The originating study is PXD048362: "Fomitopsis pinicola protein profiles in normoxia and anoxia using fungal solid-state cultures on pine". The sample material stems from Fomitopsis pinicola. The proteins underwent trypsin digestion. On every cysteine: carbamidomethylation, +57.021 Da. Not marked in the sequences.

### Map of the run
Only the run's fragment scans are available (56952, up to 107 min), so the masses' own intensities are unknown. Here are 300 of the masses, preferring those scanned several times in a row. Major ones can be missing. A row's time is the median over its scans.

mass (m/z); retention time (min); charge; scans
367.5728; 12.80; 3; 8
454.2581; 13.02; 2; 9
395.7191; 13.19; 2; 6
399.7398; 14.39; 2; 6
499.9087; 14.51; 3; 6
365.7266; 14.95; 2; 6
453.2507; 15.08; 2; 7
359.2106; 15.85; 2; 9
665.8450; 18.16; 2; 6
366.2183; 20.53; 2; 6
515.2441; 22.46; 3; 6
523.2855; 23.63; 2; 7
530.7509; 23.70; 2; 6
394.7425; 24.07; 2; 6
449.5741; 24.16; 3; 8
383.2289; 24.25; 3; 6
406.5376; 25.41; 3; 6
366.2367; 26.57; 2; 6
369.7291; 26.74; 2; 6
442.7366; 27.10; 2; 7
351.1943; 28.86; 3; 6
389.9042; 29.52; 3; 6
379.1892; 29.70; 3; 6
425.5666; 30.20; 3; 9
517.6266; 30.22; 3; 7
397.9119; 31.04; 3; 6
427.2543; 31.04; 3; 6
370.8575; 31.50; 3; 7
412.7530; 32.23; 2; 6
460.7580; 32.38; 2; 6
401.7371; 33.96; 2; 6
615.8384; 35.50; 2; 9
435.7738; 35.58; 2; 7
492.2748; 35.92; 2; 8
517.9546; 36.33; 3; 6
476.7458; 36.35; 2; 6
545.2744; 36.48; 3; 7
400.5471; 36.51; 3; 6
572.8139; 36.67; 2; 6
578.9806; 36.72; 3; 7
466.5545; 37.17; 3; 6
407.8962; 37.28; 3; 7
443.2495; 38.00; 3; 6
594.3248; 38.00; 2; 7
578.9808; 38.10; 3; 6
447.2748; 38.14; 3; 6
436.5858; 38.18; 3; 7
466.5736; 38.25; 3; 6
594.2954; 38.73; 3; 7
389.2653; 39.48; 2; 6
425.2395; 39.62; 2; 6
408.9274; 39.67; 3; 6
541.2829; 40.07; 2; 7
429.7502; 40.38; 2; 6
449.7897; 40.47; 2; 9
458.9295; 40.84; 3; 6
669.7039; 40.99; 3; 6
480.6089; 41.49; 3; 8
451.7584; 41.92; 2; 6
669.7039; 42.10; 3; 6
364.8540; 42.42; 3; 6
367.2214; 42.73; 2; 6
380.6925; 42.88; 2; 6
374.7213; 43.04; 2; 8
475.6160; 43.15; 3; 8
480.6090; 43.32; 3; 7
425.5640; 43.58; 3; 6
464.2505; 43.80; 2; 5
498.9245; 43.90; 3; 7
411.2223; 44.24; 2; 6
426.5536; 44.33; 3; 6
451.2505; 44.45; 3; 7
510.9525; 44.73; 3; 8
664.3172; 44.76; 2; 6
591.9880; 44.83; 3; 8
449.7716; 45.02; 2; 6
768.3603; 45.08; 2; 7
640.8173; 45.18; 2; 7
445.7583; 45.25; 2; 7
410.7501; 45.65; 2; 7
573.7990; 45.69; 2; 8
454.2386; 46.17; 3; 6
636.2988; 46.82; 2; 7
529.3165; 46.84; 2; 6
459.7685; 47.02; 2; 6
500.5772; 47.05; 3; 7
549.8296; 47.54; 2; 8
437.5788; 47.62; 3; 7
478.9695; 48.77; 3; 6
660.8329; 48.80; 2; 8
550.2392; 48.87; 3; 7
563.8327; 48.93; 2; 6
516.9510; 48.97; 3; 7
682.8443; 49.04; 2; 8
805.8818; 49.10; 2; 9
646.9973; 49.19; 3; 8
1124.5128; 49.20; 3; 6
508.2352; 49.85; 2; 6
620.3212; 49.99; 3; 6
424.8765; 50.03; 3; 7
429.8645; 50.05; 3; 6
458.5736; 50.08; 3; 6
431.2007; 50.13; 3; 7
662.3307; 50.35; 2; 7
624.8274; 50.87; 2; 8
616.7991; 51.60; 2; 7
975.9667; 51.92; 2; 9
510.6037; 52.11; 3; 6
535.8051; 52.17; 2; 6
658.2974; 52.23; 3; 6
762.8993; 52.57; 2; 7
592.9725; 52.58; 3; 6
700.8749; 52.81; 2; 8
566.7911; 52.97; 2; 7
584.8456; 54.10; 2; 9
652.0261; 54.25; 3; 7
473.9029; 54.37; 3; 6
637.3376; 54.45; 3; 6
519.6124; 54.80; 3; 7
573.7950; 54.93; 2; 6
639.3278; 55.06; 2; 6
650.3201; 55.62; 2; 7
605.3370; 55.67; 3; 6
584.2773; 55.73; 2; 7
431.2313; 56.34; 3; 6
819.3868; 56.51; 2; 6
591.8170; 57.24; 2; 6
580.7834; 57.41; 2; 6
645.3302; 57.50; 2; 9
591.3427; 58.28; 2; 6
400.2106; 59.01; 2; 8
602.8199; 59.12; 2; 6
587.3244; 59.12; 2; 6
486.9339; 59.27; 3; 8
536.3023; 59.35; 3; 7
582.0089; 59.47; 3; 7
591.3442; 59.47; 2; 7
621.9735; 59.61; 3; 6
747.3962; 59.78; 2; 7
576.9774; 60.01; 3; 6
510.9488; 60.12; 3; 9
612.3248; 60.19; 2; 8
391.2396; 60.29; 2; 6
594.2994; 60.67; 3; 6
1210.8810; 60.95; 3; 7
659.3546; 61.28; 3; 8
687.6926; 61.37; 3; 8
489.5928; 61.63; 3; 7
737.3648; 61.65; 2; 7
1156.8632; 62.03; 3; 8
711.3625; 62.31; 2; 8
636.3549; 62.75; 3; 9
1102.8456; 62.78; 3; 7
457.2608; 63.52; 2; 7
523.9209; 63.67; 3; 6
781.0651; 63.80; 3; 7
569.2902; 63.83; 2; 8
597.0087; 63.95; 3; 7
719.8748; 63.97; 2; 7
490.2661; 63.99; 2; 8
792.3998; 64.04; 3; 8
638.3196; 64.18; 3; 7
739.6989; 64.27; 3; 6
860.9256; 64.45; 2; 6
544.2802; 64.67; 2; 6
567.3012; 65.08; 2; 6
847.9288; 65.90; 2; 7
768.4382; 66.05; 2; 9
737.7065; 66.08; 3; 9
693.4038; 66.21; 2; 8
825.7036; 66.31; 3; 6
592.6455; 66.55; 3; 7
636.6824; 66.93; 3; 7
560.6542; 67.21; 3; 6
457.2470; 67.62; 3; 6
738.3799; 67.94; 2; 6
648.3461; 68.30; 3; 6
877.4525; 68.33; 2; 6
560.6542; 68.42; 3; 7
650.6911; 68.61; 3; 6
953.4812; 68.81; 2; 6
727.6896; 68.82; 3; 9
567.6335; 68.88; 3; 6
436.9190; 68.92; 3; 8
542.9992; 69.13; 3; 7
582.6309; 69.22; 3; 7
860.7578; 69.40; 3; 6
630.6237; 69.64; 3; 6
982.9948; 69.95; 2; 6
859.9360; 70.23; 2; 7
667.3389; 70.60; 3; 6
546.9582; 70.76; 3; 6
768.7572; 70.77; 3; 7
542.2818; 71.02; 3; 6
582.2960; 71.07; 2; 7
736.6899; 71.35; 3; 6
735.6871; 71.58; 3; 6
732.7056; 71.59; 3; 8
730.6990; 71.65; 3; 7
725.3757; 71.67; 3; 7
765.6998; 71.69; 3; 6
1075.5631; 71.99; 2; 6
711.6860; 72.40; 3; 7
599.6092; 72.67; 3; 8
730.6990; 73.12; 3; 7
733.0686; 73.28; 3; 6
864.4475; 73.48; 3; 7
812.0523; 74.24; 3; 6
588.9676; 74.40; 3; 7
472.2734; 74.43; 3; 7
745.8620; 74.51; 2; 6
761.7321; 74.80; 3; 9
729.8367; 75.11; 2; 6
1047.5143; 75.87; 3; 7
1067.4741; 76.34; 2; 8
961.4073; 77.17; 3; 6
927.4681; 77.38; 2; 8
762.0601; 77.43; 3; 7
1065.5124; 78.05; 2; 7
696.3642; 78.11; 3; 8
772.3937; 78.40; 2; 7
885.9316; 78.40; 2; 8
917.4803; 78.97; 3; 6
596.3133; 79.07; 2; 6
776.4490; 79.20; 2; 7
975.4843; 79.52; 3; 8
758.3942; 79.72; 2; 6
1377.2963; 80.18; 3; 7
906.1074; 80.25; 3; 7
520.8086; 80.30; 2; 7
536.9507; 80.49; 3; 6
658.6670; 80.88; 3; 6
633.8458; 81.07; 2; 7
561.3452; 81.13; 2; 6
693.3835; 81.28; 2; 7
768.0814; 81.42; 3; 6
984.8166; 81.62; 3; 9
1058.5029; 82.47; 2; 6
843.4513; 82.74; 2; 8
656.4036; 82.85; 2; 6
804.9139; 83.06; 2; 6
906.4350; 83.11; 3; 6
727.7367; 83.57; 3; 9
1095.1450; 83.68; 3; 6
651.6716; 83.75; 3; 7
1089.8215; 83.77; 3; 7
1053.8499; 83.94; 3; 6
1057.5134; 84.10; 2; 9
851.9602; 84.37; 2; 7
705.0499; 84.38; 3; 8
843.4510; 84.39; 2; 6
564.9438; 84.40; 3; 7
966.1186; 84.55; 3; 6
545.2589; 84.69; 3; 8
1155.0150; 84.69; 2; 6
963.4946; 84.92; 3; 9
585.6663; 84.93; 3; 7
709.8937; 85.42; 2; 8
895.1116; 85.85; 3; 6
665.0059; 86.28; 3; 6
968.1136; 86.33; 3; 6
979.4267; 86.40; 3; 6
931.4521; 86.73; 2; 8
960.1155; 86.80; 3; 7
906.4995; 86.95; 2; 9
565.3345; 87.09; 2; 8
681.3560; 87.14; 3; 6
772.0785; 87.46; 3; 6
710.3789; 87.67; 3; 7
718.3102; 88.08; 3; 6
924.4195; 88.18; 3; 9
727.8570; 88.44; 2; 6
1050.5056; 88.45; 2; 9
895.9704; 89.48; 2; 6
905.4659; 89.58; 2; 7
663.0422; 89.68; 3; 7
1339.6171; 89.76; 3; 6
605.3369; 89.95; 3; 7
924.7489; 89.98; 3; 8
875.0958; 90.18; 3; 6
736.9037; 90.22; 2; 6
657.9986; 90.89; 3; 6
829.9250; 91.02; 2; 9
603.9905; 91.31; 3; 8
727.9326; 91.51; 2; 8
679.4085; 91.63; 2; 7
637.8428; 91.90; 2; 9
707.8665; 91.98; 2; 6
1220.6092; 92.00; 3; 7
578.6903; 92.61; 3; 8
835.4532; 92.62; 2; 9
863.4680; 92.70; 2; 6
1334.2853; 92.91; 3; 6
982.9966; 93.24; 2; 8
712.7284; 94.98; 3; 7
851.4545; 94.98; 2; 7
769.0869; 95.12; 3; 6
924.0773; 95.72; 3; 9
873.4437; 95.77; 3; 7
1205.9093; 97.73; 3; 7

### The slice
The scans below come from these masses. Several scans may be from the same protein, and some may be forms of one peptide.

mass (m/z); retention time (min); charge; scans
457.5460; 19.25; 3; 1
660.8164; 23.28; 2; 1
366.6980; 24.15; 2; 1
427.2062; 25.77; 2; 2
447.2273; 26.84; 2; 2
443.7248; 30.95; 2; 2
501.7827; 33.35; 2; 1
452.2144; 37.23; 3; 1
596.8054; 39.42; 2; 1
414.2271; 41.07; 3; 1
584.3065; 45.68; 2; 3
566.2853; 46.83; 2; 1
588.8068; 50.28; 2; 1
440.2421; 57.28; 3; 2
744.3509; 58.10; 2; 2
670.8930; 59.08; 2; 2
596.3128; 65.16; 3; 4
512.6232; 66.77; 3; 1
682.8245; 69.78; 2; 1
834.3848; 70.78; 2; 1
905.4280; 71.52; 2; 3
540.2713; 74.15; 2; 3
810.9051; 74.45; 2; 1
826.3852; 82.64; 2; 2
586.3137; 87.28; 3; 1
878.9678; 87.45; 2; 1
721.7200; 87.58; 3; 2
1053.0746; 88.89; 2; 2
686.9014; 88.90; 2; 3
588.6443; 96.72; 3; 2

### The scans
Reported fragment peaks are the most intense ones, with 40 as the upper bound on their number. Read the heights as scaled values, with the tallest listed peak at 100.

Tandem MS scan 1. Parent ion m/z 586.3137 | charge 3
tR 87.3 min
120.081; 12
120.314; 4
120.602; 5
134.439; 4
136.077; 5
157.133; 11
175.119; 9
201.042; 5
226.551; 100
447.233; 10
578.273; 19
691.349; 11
Marked peaks: 157.133 a2; 175.119 y1; 447.233 y4; 578.273 y5; 691.349 y6
Leading candidate: ALENELSPLVIMASNR
Match probability: 0.90
Competing matches: none

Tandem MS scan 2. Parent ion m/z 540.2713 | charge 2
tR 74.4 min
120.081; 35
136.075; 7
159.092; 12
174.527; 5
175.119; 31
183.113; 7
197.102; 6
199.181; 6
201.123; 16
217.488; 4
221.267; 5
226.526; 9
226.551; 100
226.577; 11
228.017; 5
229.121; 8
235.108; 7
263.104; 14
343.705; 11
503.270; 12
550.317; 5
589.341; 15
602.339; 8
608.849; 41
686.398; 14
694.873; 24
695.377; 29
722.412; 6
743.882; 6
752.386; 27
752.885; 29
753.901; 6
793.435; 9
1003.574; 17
Marked peaks: 120.081 imm(F); 175.119 y1; 235.108 a2; 263.104 b2; 343.705 y6++; 589.341 y5; 686.398 y6
Leading candidate: FDMPPVFAR
Match probability: 0.98
Competing matches: none

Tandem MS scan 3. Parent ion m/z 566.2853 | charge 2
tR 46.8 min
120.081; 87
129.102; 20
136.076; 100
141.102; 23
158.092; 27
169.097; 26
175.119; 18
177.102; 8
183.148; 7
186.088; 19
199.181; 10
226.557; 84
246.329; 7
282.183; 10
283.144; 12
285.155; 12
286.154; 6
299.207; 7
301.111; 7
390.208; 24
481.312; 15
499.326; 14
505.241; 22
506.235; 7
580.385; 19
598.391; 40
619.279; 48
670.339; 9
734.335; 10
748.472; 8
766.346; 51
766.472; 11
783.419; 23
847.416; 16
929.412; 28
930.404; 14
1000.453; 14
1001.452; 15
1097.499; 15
Marked peaks: 158.092 a2; 175.119 y1; 186.088 b2; 285.155 b3; 734.335 y5; 783.419 y6-CH4SO; 847.416 y6
Leading candidate: NAVIEM(+15.99)WPR
Match probability: 0.90
Competing matches: none
Apparently also in the isolation window: KAVVTVPAYFNDSQR, 3+, precursor 565.63. Ions: 299.207 b3; 390.208 y3; 499.326 b5; 505.241 y4; 598.391 b6; 619.279 y5; 766.346 y6; 929.412 y7; 1000.453 y8; 1097.499 y9

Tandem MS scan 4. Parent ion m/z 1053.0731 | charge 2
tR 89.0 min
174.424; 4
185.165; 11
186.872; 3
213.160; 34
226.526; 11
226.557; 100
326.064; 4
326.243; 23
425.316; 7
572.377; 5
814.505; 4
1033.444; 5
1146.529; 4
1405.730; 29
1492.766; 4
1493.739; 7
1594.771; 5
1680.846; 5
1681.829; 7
Marked peaks: 185.165 a2; 213.160 b2; 326.243 b3; 425.316 b4; 572.377 y5; 814.505 y7; 1405.730 y12; 1492.766 y13; 1680.846 y15
Leading candidate: VLIVSTSPYSEDEIAQIIK
Match probability: 0.90
Competing matches: none

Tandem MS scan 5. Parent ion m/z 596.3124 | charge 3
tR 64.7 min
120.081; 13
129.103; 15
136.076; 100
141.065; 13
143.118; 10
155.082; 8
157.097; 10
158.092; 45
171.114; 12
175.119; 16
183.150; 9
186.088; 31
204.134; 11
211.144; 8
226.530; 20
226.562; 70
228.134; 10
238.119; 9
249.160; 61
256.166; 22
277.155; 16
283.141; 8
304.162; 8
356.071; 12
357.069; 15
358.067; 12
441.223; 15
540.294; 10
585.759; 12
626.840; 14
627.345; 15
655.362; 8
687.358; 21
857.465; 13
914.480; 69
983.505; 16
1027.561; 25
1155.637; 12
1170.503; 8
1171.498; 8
Marked peaks: 120.081 imm(F); 136.076 imm(Y); 143.118 IG-CO internal; 155.082 GP internal; 158.092 y1-NH3; 171.114 IG internal; 175.119 y1; 228.134 LN internal; 249.160 a2; 277.155 b2; 283.141 GPGA internal; 304.162 y2; 441.223 y3; 540.294 y4; 626.840 y12++; 627.345 y12++ iso1; 655.362 y13++; 687.358 y5; 857.465 y7; 914.480 y8; 1027.561 y9; 1155.637 y11
Leading candidate: YLNSGPGAIGGLFVHER
Match probability: 0.99
Competing matches: none

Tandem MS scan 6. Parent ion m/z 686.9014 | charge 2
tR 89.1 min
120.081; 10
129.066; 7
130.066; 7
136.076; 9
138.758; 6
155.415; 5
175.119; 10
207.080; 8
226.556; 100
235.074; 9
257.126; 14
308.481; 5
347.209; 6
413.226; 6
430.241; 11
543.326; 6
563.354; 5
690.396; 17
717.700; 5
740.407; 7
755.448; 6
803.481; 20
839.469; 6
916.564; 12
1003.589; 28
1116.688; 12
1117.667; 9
Marked peaks: 120.081 imm(F); 129.066 b2; 175.119 y1; 257.126 b3; 430.241 y4; 543.326 y5; 690.396 y6; 803.481 y7; 916.564 y8; 1003.589 y9; 1116.688 y10
Leading candidate: GAQLSLLFLPTGR
Match probability: 0.99
Competing matches: none

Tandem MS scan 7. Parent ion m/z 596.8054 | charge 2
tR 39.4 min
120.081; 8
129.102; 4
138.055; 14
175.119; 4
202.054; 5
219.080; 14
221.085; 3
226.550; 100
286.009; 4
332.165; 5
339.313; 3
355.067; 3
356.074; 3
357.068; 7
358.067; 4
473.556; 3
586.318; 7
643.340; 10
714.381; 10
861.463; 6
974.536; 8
Marked peaks: 120.081 imm(F); 129.102 y1-H2O; 219.080 b2; 332.165 b3; 586.318 y6; 643.340 y7; 714.381 y8; 861.463 y9; 974.536 y10
Leading candidate: AM(+15.99)LFAGPPSTGK
Match probability: 0.90
Competing matches: none

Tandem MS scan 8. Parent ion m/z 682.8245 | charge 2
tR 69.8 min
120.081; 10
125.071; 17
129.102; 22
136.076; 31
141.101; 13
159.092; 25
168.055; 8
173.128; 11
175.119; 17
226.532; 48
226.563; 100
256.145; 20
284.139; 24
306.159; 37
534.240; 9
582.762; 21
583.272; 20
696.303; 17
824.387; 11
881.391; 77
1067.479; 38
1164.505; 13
Marked peaks: 120.081 imm(F); 159.092 imm(W); 173.128 a2; 175.119 y1; 256.145 PW-CO internal; 284.139 PW internal; 306.159 y2; 534.240 y8++; 582.762 y9++; 696.303 y5; 824.387 y6; 881.391 y7; 1067.479 y8; 1164.505 y9
Leading candidate: LSPWGQFQDMR
Match probability: 0.99
Competing matches: none

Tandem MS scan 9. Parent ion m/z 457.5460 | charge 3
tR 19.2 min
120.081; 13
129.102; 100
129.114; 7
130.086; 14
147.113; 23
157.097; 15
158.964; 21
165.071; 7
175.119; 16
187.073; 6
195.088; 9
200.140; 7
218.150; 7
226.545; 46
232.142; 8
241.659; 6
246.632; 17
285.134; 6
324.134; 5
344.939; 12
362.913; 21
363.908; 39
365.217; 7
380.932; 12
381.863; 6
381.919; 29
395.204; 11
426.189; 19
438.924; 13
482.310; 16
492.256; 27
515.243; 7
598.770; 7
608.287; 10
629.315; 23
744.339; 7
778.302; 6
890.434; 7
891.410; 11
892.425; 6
Marked peaks: 120.081 imm(F); 129.102 a2; 129.114 imm(R); 157.097 b2; 175.119 y1; 187.073 EG internal; 195.088 GH internal; 232.142 y2; 246.632 y4++; 285.134 HF internal; 395.204 y3; 492.256 y4; 629.315 y5; 744.339 y6; 891.410 y7
Leading candidate: GVEGHFDHPYGR
Match probability: 0.99
Competing matches: none

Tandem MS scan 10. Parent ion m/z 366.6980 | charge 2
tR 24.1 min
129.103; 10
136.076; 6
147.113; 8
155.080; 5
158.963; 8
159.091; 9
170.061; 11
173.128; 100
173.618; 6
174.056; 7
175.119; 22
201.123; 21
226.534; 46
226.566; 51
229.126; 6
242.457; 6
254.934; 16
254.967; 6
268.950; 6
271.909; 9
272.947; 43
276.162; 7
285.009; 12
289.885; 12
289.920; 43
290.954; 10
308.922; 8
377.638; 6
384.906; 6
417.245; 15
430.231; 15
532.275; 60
Marked peaks: -
Leading candidate: no confident match

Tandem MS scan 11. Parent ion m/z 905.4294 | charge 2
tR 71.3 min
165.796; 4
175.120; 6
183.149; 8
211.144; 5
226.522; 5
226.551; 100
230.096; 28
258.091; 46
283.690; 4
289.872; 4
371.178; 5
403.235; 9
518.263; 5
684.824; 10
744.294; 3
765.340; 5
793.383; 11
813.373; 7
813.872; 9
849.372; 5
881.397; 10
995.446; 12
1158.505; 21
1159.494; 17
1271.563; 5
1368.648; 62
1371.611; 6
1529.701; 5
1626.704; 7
Marked peaks: 175.120 y1; 371.178 CPL internal; 403.235 y3; 518.263 y4; 684.824 y11++; 813.373 y13++; 813.872 y13++ iso1; 881.397 y7; 995.446 y8; 1158.505 y9; 1368.648 y11
Leading candidate: IAPCPLYNSFEDVER
Match probability: 0.75
Competing matches: LAPCPLYNSFEDVER - 0.25

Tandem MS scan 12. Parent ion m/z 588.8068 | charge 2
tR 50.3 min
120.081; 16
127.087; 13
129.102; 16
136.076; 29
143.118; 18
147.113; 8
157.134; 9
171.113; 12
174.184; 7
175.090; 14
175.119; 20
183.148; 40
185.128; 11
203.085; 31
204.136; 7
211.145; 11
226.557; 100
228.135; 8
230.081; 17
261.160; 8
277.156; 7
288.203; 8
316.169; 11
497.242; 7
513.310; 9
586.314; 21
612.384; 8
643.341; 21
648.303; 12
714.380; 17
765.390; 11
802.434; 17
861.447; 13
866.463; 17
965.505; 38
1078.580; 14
Compared with scan 7, this peptide measures about 16.00 Da lighter. Shared peaks include scan 7's y7, y8 and y9. Moved by the same mass: that scan's b2 to 203.085, b3 to 316.169.
Marked peaks: 120.081 imm(F); 129.102 y1-H2O; 147.113 y1; 175.090 a2; 203.085 b2; 204.136 y2; 316.169 b3; 643.341 y7; 714.380 y8; 861.447 y9
Leading candidate: AMLFAGPPSTGK
Match probability: 0.99
Competing matches: none

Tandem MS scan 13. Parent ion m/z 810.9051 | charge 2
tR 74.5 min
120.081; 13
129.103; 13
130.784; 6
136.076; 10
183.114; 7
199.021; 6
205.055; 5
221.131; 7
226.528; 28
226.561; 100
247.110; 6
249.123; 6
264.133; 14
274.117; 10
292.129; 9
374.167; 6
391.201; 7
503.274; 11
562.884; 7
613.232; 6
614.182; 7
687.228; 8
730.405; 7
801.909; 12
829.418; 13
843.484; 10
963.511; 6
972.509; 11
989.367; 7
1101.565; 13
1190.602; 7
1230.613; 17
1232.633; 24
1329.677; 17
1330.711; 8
Marked peaks: 136.076 imm(Y); 264.133 a2; 274.117 b2-H2O; 292.129 b2; 374.167 b3-NH3; 391.201 b3; 503.274 y4; 730.405 y6; 801.909 precursor-H2O++; 843.484 y7; 1101.565 y9; 1230.613 y10; 1329.677 y11
Leading candidate: QYVEEELQVWAAR
Match probability: 0.99
Competing matches: none

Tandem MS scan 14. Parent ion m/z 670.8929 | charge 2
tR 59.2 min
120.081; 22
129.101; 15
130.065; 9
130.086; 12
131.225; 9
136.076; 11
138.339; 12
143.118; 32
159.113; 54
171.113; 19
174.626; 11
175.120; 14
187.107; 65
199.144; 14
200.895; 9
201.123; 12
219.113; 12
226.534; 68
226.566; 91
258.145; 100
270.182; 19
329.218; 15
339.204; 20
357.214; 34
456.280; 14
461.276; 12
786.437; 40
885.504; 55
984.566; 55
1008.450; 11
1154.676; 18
Marked peaks: 129.101 y1-H2O; 130.086 y1-NH3; 143.118 VA-CO internal; 159.113 a2; 171.113 VA internal; 187.107 b2; 199.144 VV internal; 258.145 b3; 270.182 VAV internal; 329.218 a4; 339.204 b4-H2O; 357.214 b4; 456.280 b5; 461.276 y4; 786.437 y7; 885.504 y8; 984.566 y9; 1154.676 y11
Leading candidate: SVAVVVDPIQSVK
Match probability: 0.99
Competing matches: none

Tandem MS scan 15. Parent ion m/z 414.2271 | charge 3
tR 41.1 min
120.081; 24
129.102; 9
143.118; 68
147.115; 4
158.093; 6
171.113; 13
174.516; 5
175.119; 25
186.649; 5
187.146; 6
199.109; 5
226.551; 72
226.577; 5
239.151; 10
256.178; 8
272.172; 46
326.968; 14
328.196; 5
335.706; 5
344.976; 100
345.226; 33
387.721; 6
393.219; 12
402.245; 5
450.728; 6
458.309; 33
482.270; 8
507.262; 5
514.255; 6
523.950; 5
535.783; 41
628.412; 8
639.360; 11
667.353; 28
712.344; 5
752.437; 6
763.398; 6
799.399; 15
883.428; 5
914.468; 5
Marked peaks: 143.118 a2; 158.093 y1-NH3; 171.113 b2; 175.119 y1; 272.172 y2; 335.706 y5++; 393.219 y6++; 450.728 y7++; 535.783 y9++; 883.428 y7-NH3
Leading candidate: GLGLDDRLEPR
Match probability: 0.99
Competing matches: none
Apparently also in the isolation window: VRPEQGLLGLR, 3+, precursor 413.25. Ions: 256.178 b2; 345.226 y3; 458.309 y4; 482.270 b4; 628.412 y6; 667.353 b6

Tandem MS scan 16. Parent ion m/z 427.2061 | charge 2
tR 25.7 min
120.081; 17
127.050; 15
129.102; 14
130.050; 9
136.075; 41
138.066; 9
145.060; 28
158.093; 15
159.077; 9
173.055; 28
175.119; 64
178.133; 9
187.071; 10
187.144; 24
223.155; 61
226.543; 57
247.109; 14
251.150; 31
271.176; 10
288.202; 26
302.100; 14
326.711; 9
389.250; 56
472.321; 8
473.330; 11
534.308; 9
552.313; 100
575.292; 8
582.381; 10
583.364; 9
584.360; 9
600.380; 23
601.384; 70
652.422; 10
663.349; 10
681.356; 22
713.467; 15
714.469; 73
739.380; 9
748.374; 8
Marked peaks: 136.075 imm(Y); 145.060 a2; 158.093 y1-NH3; 159.077 GE-CO internal; 173.055 b2; 175.119 y1; 187.071 GE internal; 271.176 y2-NH3; 288.202 y2; 302.100 b3; 389.250 y3; 552.313 y4; 663.349 y5-H2O; 681.356 y5
Leading candidate: DGEYTLR
Match probability: 0.99
Competing matches: none

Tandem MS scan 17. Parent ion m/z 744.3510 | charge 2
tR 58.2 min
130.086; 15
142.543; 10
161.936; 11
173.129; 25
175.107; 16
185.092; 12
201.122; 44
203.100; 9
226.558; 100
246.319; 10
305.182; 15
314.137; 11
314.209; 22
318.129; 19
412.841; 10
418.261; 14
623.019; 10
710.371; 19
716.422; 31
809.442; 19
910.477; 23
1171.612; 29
Marked peaks: 130.086 y1-NH3; 175.107 a2; 185.092 b2-H2O; 203.100 b2; 305.182 y3; 318.129 b3; 418.261 y4; 710.371 y6; 809.442 y7; 910.477 y8
Leading candidate: TTDMETVYELGTK
Match probability: 0.99
Competing matches: none

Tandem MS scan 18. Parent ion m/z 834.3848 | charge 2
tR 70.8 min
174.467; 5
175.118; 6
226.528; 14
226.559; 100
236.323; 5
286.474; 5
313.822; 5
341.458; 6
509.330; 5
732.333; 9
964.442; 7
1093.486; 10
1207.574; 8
Marked peaks: 175.118 y1; 732.333 y12-H2O++; 964.442 y8; 1093.486 y9
Leading candidate: SVQM(+15.99)LEEAMETVER
Match probability: 0.60
Competing matches: none

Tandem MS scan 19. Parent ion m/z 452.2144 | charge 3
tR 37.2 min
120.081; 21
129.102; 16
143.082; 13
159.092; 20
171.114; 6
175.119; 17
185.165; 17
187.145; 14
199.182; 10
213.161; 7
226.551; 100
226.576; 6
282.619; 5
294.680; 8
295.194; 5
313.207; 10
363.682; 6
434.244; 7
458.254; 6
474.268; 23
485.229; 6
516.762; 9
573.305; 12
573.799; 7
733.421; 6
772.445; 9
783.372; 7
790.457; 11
Marked peaks: 143.082 b2; 159.092 imm(W); 175.119 y1; 363.682 y6++; 474.268 y4; 485.229 y8++; 783.372 y7
Leading candidate: AAGWWGHDPTTR
Match probability: 0.99
Competing matches: none

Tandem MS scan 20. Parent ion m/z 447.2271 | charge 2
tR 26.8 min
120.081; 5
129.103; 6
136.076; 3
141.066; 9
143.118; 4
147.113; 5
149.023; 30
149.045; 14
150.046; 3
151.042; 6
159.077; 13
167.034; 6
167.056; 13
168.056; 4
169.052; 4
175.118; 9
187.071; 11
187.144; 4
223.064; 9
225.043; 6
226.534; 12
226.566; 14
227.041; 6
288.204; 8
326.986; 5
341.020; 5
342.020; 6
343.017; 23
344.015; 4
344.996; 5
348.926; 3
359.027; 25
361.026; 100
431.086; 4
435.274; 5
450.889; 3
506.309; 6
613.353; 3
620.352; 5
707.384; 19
Marked peaks: 120.081 imm(F); 159.077 a2; 175.118 y1; 187.071 b2; 288.204 y2; 435.274 y3; 506.309 y4; 620.352 y5; 707.384 y6
Leading candidate: GESNAFLR
Match probability: 0.99
Competing matches: none

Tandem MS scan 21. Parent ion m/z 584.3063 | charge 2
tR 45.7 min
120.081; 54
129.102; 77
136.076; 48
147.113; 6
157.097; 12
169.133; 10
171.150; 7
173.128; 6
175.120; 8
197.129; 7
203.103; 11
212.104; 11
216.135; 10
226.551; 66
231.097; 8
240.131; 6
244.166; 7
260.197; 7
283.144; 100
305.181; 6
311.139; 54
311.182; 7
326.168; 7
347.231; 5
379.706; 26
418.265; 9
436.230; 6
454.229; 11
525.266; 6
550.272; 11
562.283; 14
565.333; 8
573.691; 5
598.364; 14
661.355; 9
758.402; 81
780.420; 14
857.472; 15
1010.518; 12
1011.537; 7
Marked peaks: 120.081 imm(F); 129.102 y1-H2O; 136.076 imm(Y); 147.113 y1; 169.133 VP-CO internal; 197.129 VP internal; 216.135 y2-H2O; 283.144 a2; 305.181 y3; 311.139 b2; 379.706 y7++; 454.229 PVEQ internal; 525.266 PVEQA internal; 562.283 y5; 661.355 y6; 758.402 y7; 857.472 y8
Leading candidate: FYVPVEQASK
Match probability: 0.99
Competing matches: none

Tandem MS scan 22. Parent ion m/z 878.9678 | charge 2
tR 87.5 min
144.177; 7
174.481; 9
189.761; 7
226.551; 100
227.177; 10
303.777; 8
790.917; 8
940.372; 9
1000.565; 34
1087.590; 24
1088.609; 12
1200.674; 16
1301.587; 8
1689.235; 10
Marked peaks: 1000.565 y9; 1087.590 y10; 1200.674 y11
Leading candidate: ALENELSPLVIMASNR
Match probability: 0.60
Competing matches: none

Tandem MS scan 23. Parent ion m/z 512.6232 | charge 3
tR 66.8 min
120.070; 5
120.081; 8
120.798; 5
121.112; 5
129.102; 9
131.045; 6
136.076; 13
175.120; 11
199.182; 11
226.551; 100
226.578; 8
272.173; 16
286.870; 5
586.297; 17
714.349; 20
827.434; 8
Marked peaks: 175.120 y1; 199.182 a2; 272.173 y2; 586.297 y5; 714.349 y6; 827.434 y7
Leading candidate: LINPATVLQGQEPR
Match probability: 0.90
Competing matches: none

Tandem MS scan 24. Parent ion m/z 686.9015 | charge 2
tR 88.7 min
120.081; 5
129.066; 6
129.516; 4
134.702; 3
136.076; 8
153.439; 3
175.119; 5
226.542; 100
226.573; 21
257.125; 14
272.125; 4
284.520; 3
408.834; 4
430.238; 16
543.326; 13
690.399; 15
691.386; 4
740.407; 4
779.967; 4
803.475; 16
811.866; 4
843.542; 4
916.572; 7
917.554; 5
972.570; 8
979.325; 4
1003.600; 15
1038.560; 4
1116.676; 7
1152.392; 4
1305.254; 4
The same precursor as scan 6 and at about the same time. Recurring here: that scan's y1, y4, y5, y6, y7, y8, y9 and y10.
Marked peaks: 120.081 imm(F); 129.066 b2; 175.119 y1; 257.125 b3; 430.238 y4; 543.326 y5; 690.399 y6; 803.475 y7; 916.572 y8; 1003.600 y9; 1116.676 y10
Leading candidate: GAQLSLLFLPTGR
Match probability: 0.99
Competing matches: none

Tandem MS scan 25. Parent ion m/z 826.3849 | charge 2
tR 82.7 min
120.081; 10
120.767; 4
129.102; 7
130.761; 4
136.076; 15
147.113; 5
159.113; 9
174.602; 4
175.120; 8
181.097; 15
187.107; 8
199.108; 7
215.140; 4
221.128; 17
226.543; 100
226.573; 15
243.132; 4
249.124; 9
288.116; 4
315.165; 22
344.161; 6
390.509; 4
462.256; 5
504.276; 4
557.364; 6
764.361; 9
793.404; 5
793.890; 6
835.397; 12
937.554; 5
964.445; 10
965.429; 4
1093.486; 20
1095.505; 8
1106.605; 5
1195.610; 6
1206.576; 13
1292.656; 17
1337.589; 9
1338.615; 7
Marked peaks: 159.113 a2; 175.120 y1; 187.107 b2; 315.165 b3; 504.276 y4; 764.361 y6; 835.397 y7; 964.445 y8; 1093.486 y9; 1206.576 y10; 1337.589 y11
Leading candidate: SVQMLEEAMETVER
Match probability: 0.99
Competing matches: none

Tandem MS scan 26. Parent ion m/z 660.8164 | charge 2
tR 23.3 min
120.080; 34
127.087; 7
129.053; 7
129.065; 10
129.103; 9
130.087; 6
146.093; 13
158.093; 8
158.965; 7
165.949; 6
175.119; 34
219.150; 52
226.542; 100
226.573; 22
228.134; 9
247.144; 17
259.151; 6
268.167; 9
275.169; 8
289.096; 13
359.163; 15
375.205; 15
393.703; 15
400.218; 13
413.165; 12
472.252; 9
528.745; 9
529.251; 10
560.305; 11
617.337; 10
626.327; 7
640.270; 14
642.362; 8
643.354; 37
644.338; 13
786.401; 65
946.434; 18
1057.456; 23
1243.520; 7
Marked peaks: 120.080 imm(F); 129.103 y1-H2O; 130.087 y1-NH3; 219.150 a2; 247.144 b2; 275.169 y2; 375.205 b3; 393.703 y7++; 413.165 PEGE internal; 528.745 y9-H2O++; 529.251 y9-H2O++ iso1; 560.305 y5; 786.401 y7; 946.434 y8; 1057.456 y9-NH3
Leading candidate: FVQCPEGEVQK
Match probability: 0.99
Competing matches: none

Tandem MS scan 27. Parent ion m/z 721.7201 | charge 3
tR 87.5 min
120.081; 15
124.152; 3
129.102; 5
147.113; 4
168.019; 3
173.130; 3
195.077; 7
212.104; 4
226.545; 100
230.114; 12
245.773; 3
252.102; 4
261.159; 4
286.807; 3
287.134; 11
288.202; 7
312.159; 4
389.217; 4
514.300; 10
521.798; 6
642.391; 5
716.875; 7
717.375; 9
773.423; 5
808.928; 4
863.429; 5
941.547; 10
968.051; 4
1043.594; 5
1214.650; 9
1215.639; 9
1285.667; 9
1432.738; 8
Marked peaks: 120.081 imm(F); 212.104 b2-H2O; 230.114 b2; 261.159 FL internal; 287.134 b3; 288.202 y2; 389.217 GFLA internal; 514.300 y4; 521.798 y9++; 642.391 y5; 716.875 y13++; 717.375 y13++ iso1; 773.423 y14++; 808.928 y15++; 941.547 y8; 1214.650 y11; 1285.667 y12; 1432.738 y13
Leading candidate: TQGFLALFAGDTGEIKPELR
Match probability: 0.99
Competing matches: none

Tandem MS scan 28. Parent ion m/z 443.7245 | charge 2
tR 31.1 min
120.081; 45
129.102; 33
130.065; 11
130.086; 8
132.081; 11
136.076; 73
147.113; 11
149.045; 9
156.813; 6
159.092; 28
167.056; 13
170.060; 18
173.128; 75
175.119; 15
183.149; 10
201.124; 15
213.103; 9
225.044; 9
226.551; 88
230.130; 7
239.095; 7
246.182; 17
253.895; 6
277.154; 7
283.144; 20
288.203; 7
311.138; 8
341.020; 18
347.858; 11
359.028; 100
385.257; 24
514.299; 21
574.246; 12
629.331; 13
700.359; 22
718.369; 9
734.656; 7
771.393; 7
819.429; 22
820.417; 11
Marked peaks: 159.092 imm(W); 175.119 y1; 230.130 a2; 288.203 y2; 385.257 y3; 514.299 y4; 629.331 y5; 700.359 y6
Leading candidate: WADEPIR
Match probability: 0.98
Competing matches: none

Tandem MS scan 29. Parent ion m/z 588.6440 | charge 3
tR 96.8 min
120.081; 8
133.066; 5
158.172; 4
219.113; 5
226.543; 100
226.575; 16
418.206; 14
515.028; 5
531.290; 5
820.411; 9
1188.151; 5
Marked peaks: 120.081 imm(F); 219.113 b2; 418.206 y4; 531.290 y5; 820.411 y8
Leading candidate: FALEVVDAVTSTIGADR
Match probability: 0.90
Competing matches: none

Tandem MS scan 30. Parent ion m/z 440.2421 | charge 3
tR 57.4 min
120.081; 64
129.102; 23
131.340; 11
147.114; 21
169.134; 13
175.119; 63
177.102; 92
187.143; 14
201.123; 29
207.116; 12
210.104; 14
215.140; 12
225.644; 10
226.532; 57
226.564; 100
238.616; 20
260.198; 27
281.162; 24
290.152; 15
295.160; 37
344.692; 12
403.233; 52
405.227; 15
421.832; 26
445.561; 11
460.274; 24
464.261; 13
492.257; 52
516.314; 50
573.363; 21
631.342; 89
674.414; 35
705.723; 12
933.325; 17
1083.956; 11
Marked peaks: 175.119 y1; 295.160 b6++; 344.692 b7++; 403.233 y3; 405.227 y7-H2O++; 464.261 a5; 492.257 b5; 516.314 y4; 631.342 y5
Leading candidate: SPHGLPVDLLDR
Match probability: 0.99
Competing matches: none

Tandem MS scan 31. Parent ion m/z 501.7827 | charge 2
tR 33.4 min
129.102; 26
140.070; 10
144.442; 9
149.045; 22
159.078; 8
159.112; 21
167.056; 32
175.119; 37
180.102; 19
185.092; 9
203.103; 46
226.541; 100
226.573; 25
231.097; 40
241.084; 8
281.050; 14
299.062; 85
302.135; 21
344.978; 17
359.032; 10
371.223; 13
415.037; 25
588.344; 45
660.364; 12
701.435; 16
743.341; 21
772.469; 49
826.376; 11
Marked peaks: 175.119 y1; 203.103 a2; 231.097 b2; 302.135 b3; 588.344 y5; 701.435 y6; 772.469 y7
Leading candidate: TEALTQALR
Match probability: 0.99
Competing matches: none

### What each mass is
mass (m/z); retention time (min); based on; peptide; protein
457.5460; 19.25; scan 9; GVEGHFDHPYGR; BNA5
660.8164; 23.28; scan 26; FVQCPEGEVQK; RuvB-like helicase (S8FCW8)
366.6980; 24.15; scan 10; unknown; -
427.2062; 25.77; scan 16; DGEYTLR; BNA5
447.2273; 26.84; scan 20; GESNAFLR; NADH flavin oxidoreductase/NADH oxidase (S8FIH8)
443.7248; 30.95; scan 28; WADEPIR; BNA5
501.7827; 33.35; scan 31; TEALTQALR; RuvB-like helicase (S8FCW8)
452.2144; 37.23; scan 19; AAGWWGHDPTTR; BNA5
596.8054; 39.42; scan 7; AM(+15.99)LFAGPPSTGK; RuvB-like helicase (S8FCW8)
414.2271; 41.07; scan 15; GLGLDDRLEPR; RuvB-like helicase (S8FCW8)
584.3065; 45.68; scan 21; FYVPVEQASK; BNA5
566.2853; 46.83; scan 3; NAVIEM(+15.99)WPR; BNA5
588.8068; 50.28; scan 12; AMLFAGPPSTGK; RuvB-like helicase (S8FCW8)
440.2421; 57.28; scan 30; SPHGLPVDLLDR; RuvB-like helicase (S8FCW8)
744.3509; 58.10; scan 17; TTDMETVYELGTK; RuvB-like helicase (S8FCW8)
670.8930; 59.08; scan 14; SVAVVVDPIQSVK; MPN domain-containing protein (S8FR46)
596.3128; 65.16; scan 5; YLNSGPGAIGGLFVHER; BNA5
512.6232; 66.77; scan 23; LINPATVLQGQEPR; MPN domain-containing protein (S8FR46)
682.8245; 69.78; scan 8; LSPWGQFQDMR; NADH flavin oxidoreductase/NADH oxidase (S8FIH8)
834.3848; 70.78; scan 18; SVQM(+15.99)LEEAMETVER (uncertain); BNA5, if the peptide is right
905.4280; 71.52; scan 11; IAPCPLYNSFEDVER (I or L uncertain); BNA5
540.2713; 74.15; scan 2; FDMPPVFAR; BNA5
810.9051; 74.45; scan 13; QYVEEELQVWAAR; BNA5
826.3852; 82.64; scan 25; SVQMLEEAMETVER; BNA5
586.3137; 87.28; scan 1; ALENELSPLVIMASNR; RuvB-like helicase (S8FCW8)
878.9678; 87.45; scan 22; ALENELSPLVIMASNR (uncertain); RuvB-like helicase (S8FCW8), if the peptide is right
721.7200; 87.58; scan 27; TQGFLALFAGDTGEIKPELR; RuvB-like helicase (S8FCW8)
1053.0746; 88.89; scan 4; VLIVSTSPYSEDEIAQIIK; RuvB-like helicase (S8FCW8)
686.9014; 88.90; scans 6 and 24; GAQLSLLFLPTGR; BNA5
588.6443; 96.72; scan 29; FALEVVDAVTSTIGADR; NADH flavin oxidoreductase/NADH oxidase (S8FIH8)

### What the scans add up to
- Scans 1, 4, 7, 12, 15, 17, 26, 27, 30 and 31: 9 peptides of RuvB-like helicase (FOMPIDRAFT_1030917, S8FCW8, Fomitopsis schrenkii). These scans cover residues 29-39, 71-82, 115-123, 163-175, 222-232, 252-271, 313-328 and 340-370 of its 465 residues. Scan 22 may belong here too.
- Scans 2, 3, 5, 6, 9, 11, 13, 16, 19, 21, 24, 25 and 28: 12 peptides of Kynureninase (BNA5, S8EM43, Fomitopsis schrenkii). These scans cover residues 32-56, 133-148, 225-269, 325-334, 357-369 and 396-424 of its 431 residues. Scan 18 may belong here too.
- Scans 8, 20 and 29: 3 peptides of NADH flavin oxidoreductase/NADH oxidase (FOMPIDRAFT_147664, S8FIH8, Fomitopsis schrenkii). These scans cover residues 202-218, 223-233 and 276-283 of its 365 residues.
- Scans 14 and 23: 2 peptides of MPN domain-containing protein (FOMPIDRAFT_1115224, S8FR46, Fomitopsis schrenkii). These scans cover residues 131-143 and 153-166 of its 299 residues.